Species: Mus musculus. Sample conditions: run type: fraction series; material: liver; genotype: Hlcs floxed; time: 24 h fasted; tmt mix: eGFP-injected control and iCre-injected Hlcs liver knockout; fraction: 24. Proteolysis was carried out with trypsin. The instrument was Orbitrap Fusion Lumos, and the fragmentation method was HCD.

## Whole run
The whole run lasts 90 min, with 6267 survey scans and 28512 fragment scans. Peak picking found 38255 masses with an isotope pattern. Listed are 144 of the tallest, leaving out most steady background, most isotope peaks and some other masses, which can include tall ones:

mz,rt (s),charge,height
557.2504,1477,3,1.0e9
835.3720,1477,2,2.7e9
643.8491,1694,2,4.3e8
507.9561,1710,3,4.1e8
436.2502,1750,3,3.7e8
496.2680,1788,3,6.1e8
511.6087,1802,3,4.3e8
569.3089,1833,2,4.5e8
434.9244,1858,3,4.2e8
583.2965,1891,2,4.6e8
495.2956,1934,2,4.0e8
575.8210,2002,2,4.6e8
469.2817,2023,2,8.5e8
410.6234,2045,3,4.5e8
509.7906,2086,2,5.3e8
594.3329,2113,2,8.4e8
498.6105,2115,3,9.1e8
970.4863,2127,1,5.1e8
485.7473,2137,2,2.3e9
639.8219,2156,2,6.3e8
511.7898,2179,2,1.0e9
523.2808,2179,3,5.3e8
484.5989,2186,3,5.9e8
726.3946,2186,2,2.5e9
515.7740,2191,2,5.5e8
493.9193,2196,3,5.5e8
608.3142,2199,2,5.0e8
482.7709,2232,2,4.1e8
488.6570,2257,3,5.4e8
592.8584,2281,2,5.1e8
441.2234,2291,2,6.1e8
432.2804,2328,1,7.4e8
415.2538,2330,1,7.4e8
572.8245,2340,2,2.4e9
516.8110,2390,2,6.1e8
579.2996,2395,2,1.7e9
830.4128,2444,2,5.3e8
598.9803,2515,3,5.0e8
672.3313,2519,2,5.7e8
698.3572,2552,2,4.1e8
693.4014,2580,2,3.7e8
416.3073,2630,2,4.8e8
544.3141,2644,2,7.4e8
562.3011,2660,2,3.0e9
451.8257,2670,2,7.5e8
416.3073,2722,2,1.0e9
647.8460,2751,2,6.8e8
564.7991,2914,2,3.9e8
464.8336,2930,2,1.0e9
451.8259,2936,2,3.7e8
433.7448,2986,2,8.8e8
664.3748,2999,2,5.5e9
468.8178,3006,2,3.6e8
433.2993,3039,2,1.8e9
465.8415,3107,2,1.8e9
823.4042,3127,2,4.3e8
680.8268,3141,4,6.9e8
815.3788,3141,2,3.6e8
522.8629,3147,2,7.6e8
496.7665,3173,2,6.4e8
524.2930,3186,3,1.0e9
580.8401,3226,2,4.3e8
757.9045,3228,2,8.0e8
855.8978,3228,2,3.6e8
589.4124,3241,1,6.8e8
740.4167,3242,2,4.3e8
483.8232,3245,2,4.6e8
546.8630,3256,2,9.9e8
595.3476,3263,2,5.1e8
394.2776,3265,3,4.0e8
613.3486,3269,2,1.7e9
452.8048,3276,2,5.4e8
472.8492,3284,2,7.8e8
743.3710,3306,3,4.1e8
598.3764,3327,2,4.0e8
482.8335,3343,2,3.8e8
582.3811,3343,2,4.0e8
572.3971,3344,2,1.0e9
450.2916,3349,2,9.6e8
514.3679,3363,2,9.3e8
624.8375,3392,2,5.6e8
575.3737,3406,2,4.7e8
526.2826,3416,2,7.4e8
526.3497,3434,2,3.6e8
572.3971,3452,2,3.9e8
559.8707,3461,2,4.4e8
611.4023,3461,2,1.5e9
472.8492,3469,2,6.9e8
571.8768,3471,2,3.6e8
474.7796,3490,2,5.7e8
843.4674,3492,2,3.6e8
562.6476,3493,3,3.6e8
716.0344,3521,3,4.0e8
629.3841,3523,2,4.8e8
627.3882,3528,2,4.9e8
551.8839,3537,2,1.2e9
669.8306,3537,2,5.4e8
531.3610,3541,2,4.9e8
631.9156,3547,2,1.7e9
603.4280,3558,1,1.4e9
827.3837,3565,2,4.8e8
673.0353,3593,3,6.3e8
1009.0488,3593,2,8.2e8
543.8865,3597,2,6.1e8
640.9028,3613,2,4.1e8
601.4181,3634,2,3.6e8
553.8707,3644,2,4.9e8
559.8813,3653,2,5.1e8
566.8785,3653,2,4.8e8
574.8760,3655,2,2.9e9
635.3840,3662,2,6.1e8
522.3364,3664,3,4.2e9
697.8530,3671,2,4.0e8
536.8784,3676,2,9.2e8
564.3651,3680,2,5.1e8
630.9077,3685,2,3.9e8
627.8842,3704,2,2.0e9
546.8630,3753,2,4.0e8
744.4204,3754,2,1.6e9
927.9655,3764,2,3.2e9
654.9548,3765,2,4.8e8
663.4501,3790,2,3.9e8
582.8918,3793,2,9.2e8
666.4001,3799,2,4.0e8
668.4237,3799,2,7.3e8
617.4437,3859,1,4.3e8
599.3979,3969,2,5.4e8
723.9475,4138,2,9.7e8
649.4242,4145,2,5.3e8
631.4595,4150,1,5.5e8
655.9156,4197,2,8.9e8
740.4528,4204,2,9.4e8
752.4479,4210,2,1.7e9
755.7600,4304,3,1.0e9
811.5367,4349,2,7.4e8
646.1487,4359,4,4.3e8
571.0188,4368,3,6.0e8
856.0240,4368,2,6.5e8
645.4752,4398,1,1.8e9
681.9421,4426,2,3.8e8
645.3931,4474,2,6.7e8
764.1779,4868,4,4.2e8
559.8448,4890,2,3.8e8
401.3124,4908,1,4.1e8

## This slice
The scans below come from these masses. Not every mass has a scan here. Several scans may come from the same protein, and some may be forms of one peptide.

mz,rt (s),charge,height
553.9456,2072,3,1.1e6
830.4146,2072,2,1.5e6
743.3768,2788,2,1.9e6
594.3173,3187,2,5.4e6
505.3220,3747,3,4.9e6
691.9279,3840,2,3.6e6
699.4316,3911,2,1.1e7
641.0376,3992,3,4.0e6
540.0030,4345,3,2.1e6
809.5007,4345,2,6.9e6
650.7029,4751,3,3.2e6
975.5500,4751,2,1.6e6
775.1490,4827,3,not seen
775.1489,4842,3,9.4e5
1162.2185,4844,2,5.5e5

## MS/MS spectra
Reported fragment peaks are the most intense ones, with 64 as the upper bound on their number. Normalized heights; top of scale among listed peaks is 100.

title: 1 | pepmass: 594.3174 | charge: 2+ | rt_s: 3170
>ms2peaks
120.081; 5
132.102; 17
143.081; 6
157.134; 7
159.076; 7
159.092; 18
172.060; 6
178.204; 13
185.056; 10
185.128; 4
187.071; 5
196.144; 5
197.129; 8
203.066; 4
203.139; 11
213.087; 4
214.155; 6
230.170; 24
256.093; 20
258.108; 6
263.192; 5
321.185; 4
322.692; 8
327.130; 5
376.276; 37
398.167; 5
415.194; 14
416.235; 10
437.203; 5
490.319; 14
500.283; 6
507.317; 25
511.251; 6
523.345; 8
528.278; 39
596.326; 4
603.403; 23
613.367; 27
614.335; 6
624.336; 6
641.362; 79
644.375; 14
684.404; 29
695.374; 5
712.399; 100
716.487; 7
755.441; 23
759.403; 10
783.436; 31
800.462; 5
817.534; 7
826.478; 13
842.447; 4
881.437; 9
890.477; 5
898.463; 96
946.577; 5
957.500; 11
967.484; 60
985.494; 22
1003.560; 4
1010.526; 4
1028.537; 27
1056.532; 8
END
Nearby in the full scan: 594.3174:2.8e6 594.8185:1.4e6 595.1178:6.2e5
Peptide call: REELLAADSAL (almost certain)
From: Sulfate anion transporter 1 (Slc26a1, P58735)
Ion assignments: 132.102 y1, 143.081 AA internal, 159.076 SA internal, 185.056 DS-H2O internal, 185.128 y2-H2O, 187.071 AD internal, 203.066 DS internal, 203.139 y2, 258.108 AAD internal, 321.185 b5++, 398.167 b3-NH3, 415.194 b3, 500.283 a4, 511.251 b4-NH3, 528.278 b4, 613.367 a5, 624.336 b5-NH3, 641.362 b5, 684.404 a6, 695.374 b6-NH3, 712.399 b6, 755.441 a7, 783.436 b7, 881.437 b8-NH3, 898.463 b8, 957.500 a9, 967.484 b9-H2O, 985.494 b9, 1028.537 a10, 1056.532 b10

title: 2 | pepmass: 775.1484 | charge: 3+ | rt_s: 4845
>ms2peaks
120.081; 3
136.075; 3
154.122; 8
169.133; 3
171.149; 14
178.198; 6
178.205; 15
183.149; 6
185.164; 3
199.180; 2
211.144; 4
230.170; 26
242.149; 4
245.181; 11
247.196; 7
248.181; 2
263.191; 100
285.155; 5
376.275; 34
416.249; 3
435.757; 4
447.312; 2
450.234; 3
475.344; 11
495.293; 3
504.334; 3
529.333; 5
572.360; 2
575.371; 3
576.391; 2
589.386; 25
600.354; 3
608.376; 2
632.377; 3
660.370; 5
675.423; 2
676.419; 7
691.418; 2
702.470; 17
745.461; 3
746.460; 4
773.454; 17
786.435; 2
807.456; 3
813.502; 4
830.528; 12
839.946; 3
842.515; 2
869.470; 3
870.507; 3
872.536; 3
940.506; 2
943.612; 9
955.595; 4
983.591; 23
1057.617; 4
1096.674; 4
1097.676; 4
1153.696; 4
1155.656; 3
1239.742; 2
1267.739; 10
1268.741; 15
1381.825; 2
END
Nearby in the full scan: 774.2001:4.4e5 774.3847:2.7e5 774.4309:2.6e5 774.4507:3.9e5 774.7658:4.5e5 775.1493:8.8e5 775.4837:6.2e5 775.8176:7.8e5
Peptide call: LPPGPTPLPIIGNILQINVK[+229.1629] (almost certain)
From: Cytochrome P450 2C50 (Cyp2c50, Q91X77)
Ion assignments: 183.149 a2, 211.144 b2, 230.170 cleaved tag, 285.155 IGN internal, 376.275 y1, 450.234 PPGPT internal, 475.344 y2, 495.293 PIIGN internal, 572.360 y3-NH3, 589.386 y3, 608.376 PIIGNI internal, 632.377 a7, 660.370 b7, 702.470 y4, 745.461 a8, 773.454 b8, 813.502 y5-NH3, 830.528 y5, 842.515 a9, 870.507 b9, 943.612 y6, 955.595 a10, 983.591 b10, 1096.674 b11, 1097.676 b11 isotope, 1153.696 b12, 1239.742 a13, 1267.739 b13, 1268.741 b13 isotope

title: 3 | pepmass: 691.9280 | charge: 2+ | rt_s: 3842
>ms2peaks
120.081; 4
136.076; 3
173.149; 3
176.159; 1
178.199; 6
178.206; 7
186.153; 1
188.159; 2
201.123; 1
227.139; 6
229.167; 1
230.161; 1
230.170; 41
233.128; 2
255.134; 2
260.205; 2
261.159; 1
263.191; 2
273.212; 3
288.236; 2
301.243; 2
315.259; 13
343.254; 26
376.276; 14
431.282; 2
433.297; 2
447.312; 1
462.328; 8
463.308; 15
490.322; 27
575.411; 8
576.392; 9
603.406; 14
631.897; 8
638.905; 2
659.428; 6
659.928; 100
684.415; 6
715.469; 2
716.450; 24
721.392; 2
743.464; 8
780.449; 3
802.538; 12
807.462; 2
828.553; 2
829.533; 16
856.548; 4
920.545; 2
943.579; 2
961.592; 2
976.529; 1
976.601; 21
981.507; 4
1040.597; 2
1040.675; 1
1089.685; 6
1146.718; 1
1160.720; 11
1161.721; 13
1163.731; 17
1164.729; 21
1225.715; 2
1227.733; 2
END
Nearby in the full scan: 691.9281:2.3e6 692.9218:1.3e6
Peptide call: [+229.1629]-LFIGM[+15.9949]ISK[+229.1629] (almost certain)
From: CUGBP Elav-like family member 1 (Celf1, P28659)
Ion assignments: 120.081 immonium F, 230.170 cleaved tag, 315.259 a1, 343.254 b1, 376.276 y1, 462.328 a2, 463.308 y2, 490.322 b2, 575.411 a3, 576.392 y3, 603.406 b3, 659.428 y4-CH4SO, 659.928 precursor-CH4SO++, 716.450 y5-CH4SO, 743.464 b5-CH4SO, 780.449 y5, 807.462 b5, 829.533 y6-CH4SO, 856.548 b6-CH4SO, 920.545 b6, 943.579 b7-CH4SO, 976.601 y7-CH4SO, 1040.597 y7

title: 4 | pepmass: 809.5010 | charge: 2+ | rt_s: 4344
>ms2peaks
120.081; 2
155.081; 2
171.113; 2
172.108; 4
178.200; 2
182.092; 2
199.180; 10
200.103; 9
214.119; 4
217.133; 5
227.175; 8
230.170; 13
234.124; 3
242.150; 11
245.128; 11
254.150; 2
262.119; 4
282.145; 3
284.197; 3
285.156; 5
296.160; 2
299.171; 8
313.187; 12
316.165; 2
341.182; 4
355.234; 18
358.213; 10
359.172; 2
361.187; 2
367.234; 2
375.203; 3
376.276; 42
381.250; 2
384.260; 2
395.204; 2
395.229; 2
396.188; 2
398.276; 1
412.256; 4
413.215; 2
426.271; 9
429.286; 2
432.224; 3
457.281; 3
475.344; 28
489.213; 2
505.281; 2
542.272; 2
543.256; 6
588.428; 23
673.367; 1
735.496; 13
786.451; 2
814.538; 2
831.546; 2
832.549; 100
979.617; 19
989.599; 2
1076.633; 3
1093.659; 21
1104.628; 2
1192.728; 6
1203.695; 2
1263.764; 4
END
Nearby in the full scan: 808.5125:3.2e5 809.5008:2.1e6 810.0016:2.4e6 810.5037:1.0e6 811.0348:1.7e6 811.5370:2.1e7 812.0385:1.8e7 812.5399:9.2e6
Peptide call: ILQAVNFPFLVK[+229.1629] (almost certain)
From: cAMP-dependent protein kinase catalytic subunit alpha (Prkaca, P05132)
Ion assignments: 120.081 immonium F, 171.113 AV internal, 172.108 QA-CO internal, 199.180 a2, 200.103 QA internal, 214.119 VN internal, 217.133 FP-CO internal, 227.175 b2, 230.170 cleaved tag, 234.124 NF-CO internal, 242.150 LQ internal, 245.128 FP internal, 262.119 NF internal, 285.156 AVN internal, 299.171 QAV internal, 313.187 LQA internal, 355.234 b3, 358.213 PFL internal, 359.172 NFP internal, 361.187 VNF internal, 376.276 y1, 398.276 a4, 412.256 LQAV internal, 413.215 QAVN internal, 426.271 b4, 432.224 AVNF internal, 457.281 PFLV internal, 475.344 y2, 505.281 FPFL internal, 588.428 y3, 735.496 y4, 786.451 b7, 832.549 y5, 979.617 y6, 1076.633 y7-NH3, 1093.659 y7, 1192.728 y8, 1263.764 y9

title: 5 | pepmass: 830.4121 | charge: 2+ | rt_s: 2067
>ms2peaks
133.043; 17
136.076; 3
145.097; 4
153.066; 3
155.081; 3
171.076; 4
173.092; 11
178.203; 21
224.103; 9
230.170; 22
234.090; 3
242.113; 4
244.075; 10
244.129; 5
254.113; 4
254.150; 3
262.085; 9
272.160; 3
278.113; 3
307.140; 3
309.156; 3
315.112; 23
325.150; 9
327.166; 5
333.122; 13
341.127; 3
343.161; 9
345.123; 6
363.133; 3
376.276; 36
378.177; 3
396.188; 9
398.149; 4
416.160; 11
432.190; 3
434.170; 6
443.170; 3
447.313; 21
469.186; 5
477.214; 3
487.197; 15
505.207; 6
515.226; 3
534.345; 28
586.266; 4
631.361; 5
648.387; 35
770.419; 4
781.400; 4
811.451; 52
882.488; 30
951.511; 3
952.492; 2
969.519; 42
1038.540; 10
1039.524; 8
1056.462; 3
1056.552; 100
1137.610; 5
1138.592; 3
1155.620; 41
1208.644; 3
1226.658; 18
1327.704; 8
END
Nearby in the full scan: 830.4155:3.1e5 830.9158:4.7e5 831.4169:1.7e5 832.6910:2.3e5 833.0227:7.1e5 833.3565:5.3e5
Peptide call: ATC[+57.0215]TAVSSAYNSAK[+229.1629] (almost certain)
From: Perilipin-5 (Plin5, Q8BVZ1)
Ion assignments: 133.043 immonium C(cam), 136.076 immonium Y, 145.097 a2, 155.081 b2-H2O, 173.092 b2, 230.170 cleaved tag, 234.090 TC[+57.0215]-CO internal, 244.075 TC[+57.0215]-H2O internal, 254.150 TAV-H2O internal, 262.085 TC[+57.0215] internal, 272.160 TAV internal, 278.113 YN internal, 315.112 b3-H2O, 333.122 b3, 345.123 TC[+57.0215]T-H2O internal, 363.133 TC[+57.0215]T internal, 376.276 y1, 416.160 b4-H2O, 432.190 C[+57.0215]TAV internal, 434.170 b4, 447.313 y2, 477.214 a5, 487.197 b5-H2O, 505.207 b5, 534.345 y3, 586.266 b6-H2O, 631.361 y4-NH3, 648.387 y4, 811.451 y5, 882.488 y6, 951.511 y7-H2O, 952.492 y7-NH3, 969.519 y7, 1038.540 y8-H2O, 1039.524 y8-NH3, 1056.552 y8, 1137.610 y9-H2O, 1138.592 y9-NH3, 1155.620 y9, 1208.644 y10-H2O, 1226.658 y10, 1327.704 y11

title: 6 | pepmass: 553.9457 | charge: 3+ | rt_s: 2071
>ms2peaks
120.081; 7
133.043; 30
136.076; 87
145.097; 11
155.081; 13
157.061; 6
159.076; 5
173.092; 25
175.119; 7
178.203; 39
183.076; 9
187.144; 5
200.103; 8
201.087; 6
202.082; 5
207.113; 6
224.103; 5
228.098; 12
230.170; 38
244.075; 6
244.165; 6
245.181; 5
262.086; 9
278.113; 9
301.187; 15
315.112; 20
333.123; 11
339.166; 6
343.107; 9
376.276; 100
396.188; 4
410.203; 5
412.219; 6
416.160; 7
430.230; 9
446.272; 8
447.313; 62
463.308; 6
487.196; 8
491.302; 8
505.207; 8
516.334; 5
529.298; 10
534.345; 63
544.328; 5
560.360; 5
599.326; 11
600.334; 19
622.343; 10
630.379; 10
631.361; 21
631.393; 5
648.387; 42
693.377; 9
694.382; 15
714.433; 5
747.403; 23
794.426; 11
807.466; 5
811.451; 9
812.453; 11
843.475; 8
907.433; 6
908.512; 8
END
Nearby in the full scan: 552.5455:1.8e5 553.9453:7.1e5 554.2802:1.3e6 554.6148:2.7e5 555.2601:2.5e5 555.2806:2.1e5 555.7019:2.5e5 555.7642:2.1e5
Same neutral mass as scan 5, at another charge and at about the same time. Shared peaks include scan 5's b2, b3, b5, y1, y2, y3, y4 and y5.
Peptide call: ATC[+57.0215]TAVSSAYNSAK[+229.1629] (almost certain)
From: Perilipin-5 (Plin5, Q8BVZ1)
Ion assignments: 133.043 immonium C(cam), 136.076 immonium Y, 145.097 a2, 155.081 b2-H2O, 159.076 SA internal, 173.092 b2, 202.082 NS internal, 230.170 cleaved tag, 244.075 TC[+57.0215]-H2O internal, 262.086 TC[+57.0215] internal, 278.113 YN internal, 315.112 b3-H2O, 333.123 b3, 376.276 y1, 416.160 b4-H2O, 447.313 y2, 487.196 b5-H2O, 505.207 b5, 516.334 y3-H2O, 534.345 y3, 630.379 y4-H2O, 631.361 y4-NH3, 648.387 y4, 794.426 y5-NH3, 811.451 y5

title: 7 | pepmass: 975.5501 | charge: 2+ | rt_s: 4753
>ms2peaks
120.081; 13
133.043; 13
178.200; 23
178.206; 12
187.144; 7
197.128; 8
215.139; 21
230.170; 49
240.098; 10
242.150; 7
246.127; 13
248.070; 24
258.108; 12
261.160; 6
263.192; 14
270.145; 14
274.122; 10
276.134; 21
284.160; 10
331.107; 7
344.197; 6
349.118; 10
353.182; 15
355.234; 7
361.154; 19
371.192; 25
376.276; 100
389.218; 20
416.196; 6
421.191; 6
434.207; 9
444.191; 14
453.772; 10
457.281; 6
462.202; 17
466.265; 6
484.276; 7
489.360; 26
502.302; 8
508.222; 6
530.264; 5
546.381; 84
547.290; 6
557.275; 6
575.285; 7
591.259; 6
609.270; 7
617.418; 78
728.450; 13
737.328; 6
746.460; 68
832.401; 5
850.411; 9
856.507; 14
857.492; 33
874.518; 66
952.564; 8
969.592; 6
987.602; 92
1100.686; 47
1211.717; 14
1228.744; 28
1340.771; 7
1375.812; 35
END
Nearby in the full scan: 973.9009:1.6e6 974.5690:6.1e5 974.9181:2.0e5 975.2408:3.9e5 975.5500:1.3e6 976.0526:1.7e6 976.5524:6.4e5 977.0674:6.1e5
Peptide call: ITSC[+57.0215]IFQLLQEAGIK[+229.1629] (almost certain)
From: Bifunctional phosphoribosylaminoimidazole carboxylase/phosphoribosylaminoimidazole succinocarboxamide synthetase (Paics, Q9DCL9)
Ion assignments: 120.081 immonium F, 133.043 immonium C(cam), 187.144 a2, 197.128 b2-H2O, 215.139 b2, 230.170 cleaved tag, 240.098 QE-H2O internal, 242.150 QL internal, 246.127 C[+57.0215]I-CO internal, 248.070 SC[+57.0215] internal, 258.108 QE internal, 261.160 IF internal, 274.122 C[+57.0215]I internal, 276.134 FQ internal, 284.160 b3-H2O, 331.107 TSC[+57.0215]-H2O internal, 349.118 TSC[+57.0215] internal, 353.182 LQE-H2O internal, 355.234 QLL internal, 361.154 SC[+57.0215]I internal, 371.192 LQE internal, 376.276 y1, 389.218 IFQ internal, 421.191 C[+57.0215]IF internal, 434.207 a4, 444.191 b4-H2O, 462.202 b4, 484.276 LLQE internal, 489.360 y2, 502.302 IFQL internal, 508.222 SC[+57.0215]IF internal, 546.381 y3, 547.290 a5, 557.275 b5-H2O, 575.285 b5, 617.418 y4, 728.450 y5-H2O, 746.460 y5, 832.401 b7-H2O, 850.411 b7, 856.507 y6-H2O, 857.492 y6-NH3, 874.518 y6, 969.592 y7-H2O, 987.602 y7, 1100.686 y8, 1211.717 y9-NH3, 1228.744 y9, 1375.812 y10

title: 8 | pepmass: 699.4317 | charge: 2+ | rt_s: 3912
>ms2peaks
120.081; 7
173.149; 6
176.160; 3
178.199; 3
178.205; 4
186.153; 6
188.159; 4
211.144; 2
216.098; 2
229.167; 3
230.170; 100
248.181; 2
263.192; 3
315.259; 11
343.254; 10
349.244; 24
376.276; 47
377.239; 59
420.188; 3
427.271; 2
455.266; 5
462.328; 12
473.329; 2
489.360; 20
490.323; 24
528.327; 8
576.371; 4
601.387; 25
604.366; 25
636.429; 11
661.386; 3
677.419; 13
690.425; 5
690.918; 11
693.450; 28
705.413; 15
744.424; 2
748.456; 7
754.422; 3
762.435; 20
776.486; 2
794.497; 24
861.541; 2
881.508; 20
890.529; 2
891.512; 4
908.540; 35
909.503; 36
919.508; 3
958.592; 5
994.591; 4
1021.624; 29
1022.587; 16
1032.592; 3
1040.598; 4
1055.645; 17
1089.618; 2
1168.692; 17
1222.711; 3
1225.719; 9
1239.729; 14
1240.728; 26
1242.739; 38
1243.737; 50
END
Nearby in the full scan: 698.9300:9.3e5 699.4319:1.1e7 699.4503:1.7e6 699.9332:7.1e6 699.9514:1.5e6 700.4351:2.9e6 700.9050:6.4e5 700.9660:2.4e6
Peptide call: [+229.1629]-LFNGTFLK[+229.1629] (almost certain)
From: Vacuolar fusion protein CCZ1 homolog (Ccz1, Q8C1Y8)
Ion assignments: 120.081 immonium F, 230.170 cleaved tag, 315.259 a1, 343.254 b1, 376.276 y1, 420.188 FNGT internal, 462.328 a2, 489.360 y2, 490.323 b2, 576.371 a3, 604.366 b3, 636.429 y3, 661.386 b4, 690.425 precursor-H2O++, 690.918 precursor-NH3++, 744.424 b5-H2O, 762.435 b5, 776.486 y5-H2O, 794.497 y5, 881.508 a6, 890.529 y6-H2O, 891.512 y6-NH3, 908.540 y6, 909.503 b6, 994.591 a7, 1022.587 b7

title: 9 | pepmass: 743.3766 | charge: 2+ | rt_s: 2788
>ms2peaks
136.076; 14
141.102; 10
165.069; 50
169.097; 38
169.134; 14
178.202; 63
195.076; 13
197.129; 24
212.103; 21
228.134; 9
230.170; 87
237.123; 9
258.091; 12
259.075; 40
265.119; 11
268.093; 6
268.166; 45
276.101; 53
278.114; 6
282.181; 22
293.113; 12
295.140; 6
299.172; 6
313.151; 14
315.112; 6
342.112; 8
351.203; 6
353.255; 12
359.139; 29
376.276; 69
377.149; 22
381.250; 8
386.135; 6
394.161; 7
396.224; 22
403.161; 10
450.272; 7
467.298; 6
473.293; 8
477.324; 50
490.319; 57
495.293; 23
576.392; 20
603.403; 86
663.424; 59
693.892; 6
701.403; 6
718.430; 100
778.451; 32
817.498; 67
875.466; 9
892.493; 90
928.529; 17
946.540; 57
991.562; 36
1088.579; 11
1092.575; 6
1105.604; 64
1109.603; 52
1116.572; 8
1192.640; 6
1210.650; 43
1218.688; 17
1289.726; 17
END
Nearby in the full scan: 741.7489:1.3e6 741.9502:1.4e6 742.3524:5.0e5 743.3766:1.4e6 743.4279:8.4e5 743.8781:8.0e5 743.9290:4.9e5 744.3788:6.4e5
Peptide call: M[+15.9949]QTYEVDLNK[+229.1629] (almost certain)
From: Succinate dehydrogenase [ubiquinone] iron-sulfur subunit, mitochondrial (Sdhb, Q9CQA3)
Ion assignments: 136.076 immonium Y, 212.103 b2-CH4SO, 228.134 LN internal, 230.170 cleaved tag, 237.123 TY-CO internal, 258.091 b2-H2O, 259.075 b2-NH3, 265.119 TY internal, 276.101 b2, 293.113 YE internal, 313.151 b3-CH4SO, 359.139 b3-H2O, 376.276 y1, 377.149 b3, 394.161 TYE internal, 473.293 y2-NH3, 490.319 y2, 603.403 y3, 701.403 y4-NH3, 718.430 y4, 817.498 y5, 928.529 y6-H2O, 946.540 y6, 1092.575 y7-NH3, 1109.603 y7, 1192.640 y8-H2O, 1210.650 y8

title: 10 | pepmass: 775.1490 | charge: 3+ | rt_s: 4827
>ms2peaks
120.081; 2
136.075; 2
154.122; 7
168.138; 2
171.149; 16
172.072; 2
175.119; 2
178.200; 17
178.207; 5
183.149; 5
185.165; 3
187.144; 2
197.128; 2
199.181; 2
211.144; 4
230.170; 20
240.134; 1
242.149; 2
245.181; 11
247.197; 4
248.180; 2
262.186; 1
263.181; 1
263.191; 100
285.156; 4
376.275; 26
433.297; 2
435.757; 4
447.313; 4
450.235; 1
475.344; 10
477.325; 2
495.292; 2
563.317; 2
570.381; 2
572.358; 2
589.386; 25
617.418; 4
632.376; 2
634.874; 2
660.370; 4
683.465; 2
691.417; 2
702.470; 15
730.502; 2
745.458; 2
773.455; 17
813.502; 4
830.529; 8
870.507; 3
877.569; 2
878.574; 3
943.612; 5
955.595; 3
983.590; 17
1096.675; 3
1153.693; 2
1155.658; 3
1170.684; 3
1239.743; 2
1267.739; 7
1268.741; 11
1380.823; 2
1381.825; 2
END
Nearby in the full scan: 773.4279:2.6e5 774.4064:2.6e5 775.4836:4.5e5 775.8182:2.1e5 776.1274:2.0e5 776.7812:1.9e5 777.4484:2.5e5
Same precursor as scan 2 and at about the same time. The peaks in common include that scan's b12, b13, y1, y2, y3, y4, y5 and y6.
Peptide call: LPPGPTPLPIIGNILQINVK[+229.1629] (almost certain)
From: Cytochrome P450 2C50 (Cyp2c50, Q91X77)
Ion assignments: 183.149 a2, 211.144 b2, 230.170 cleaved tag, 285.156 IGN internal, 376.275 y1, 450.235 PPGPT internal, 475.344 y2, 495.292 PIIGN internal, 563.317 b6, 572.358 y3-NH3, 589.386 y3, 632.376 a7, 660.370 b7, 702.470 y4, 745.458 a8, 773.455 b8, 813.502 y5-NH3, 830.529 y5, 870.507 b9, 943.612 y6, 955.595 a10, 983.590 b10, 1096.675 b11, 1153.693 b12, 1239.743 a13, 1267.739 b13, 1268.741 b13 isotope, 1380.823 b14, 1381.825 b14 isotope

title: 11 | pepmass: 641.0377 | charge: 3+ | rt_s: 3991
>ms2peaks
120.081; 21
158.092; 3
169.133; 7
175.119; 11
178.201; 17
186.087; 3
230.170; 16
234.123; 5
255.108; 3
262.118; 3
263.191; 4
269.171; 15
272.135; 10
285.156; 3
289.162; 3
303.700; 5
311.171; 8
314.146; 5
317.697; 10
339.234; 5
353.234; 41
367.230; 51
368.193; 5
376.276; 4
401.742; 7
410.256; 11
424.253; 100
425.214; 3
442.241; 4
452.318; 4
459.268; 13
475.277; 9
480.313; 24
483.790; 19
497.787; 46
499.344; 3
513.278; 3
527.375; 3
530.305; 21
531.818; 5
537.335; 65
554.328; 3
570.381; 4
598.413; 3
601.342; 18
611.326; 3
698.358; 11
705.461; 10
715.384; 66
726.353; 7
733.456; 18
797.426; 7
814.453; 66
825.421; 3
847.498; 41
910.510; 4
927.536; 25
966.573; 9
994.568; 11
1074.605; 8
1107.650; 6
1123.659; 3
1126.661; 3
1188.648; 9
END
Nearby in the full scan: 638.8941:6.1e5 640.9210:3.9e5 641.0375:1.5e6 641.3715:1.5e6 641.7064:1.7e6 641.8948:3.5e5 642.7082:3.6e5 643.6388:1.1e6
Peptide call: [+229.1629]-HLGPVNFLVNAAGINR (almost certain)
From: 3-oxoacyl-[acyl-carrier-protein] reductase (Cbr4, Q91VT4)
Ion assignments: 120.081 immonium F, 158.092 y1-NH3, 175.119 y1, 186.087 NA internal, 230.170 cleaved tag, 234.123 NF-CO internal, 262.118 NF internal, 269.171 b3++, 272.135 y2-NH3, 285.156 VNA internal, 289.162 y2, 311.171 PVN internal, 314.146 NAAG internal, 317.697 b4++, 339.234 a1, 367.230 b1, 368.193 GPVN internal, 424.253 b6++, 442.241 y4-NH3, 452.318 a2, 459.268 y4, 480.313 b2, 497.787 b7++, 513.278 y5-NH3, 530.305 y5, 537.335 b3, 554.328 b8++, 601.342 y6, 698.358 y7-NH3, 705.461 a5, 715.384 y7, 733.456 b5, 797.426 y8-NH3, 814.453 y8, 847.498 b6, 910.510 y9-NH3, 927.536 y9, 966.573 a7, 994.568 b7, 1074.605 y10, 1107.650 b8, 1188.648 y11

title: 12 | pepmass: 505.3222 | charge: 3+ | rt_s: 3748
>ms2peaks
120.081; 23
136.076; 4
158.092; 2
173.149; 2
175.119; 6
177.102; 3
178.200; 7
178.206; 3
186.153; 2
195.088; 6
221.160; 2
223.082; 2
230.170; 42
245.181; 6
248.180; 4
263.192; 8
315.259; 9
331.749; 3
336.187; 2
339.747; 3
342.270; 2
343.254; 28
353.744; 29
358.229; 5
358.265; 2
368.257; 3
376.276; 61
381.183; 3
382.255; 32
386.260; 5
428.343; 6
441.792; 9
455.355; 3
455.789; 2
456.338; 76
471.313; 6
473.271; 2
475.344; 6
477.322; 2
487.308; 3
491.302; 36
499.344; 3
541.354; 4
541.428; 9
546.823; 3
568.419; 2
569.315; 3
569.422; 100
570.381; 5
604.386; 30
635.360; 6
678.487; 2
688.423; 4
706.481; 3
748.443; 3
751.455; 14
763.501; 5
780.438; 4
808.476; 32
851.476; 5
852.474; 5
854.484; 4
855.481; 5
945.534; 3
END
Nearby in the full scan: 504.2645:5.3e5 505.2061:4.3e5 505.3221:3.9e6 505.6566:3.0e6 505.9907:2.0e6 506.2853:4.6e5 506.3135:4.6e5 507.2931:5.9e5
Peptide call: [+229.1629]-IIIHGFIDK[+229.1629] (almost certain)
From: Pancreatic triacylglycerol lipase (Pnlip, Q6P8U6)
Ion assignments: 120.081 immonium F, 195.088 HG internal, 230.170 cleaved tag, 315.259 a1, 343.254 b1, 353.744 b4++, 358.265 y1-H2O, 376.276 y1, 382.255 b5++, 428.343 a2, 455.789 b6++, 456.338 b2, 473.271 y6++, 491.302 y2, 541.428 a3, 569.422 b3, 604.386 y3, 678.487 a4, 706.481 b4, 751.455 y4, 763.501 b5, 808.476 y5, 945.534 y6

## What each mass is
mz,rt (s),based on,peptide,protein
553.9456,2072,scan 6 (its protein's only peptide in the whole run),ATC[+57.0215]TAVSSAYNSAK[+229.1629],Plin5 (rests on one peptide)
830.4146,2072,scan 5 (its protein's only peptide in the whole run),ATC[+57.0215]TAVSSAYNSAK[+229.1629],Plin5 (rests on one peptide)
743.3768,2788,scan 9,M[+15.9949]QTYEVDLNK[+229.1629],Sdhb
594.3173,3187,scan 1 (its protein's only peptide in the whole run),REELLAADSAL,Slc26a1 (rests on one peptide)
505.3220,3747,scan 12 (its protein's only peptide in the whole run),[+229.1629]-IIIHGFIDK[+229.1629],Pnlip (rests on one peptide)
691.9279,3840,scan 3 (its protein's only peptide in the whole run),[+229.1629]-LFIGM[+15.9949]ISK[+229.1629],Celf1 (rests on one peptide)
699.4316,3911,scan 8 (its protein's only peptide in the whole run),[+229.1629]-LFNGTFLK[+229.1629],Ccz1 (rests on one peptide)
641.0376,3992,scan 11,[+229.1629]-HLGPVNFLVNAAGINR,Cbr4
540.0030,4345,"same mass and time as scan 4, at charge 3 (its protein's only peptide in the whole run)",ILQAVNFPFLVK[+229.1629],Prkaca (rests on one peptide)
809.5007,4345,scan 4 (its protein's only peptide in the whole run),ILQAVNFPFLVK[+229.1629],Prkaca (rests on one peptide)
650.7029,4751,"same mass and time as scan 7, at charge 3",ITSC[+57.0215]IFQLLQEAGIK[+229.1629],Paics
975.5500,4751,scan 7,ITSC[+57.0215]IFQLLQEAGIK[+229.1629],Paics
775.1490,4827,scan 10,LPPGPTPLPIIGNILQINVK[+229.1629],Cyp2c50
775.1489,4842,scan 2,LPPGPTPLPIIGNILQINVK[+229.1629],Cyp2c50
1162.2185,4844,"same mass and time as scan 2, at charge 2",LPPGPTPLPIIGNILQINVK[+229.1629],Cyp2c50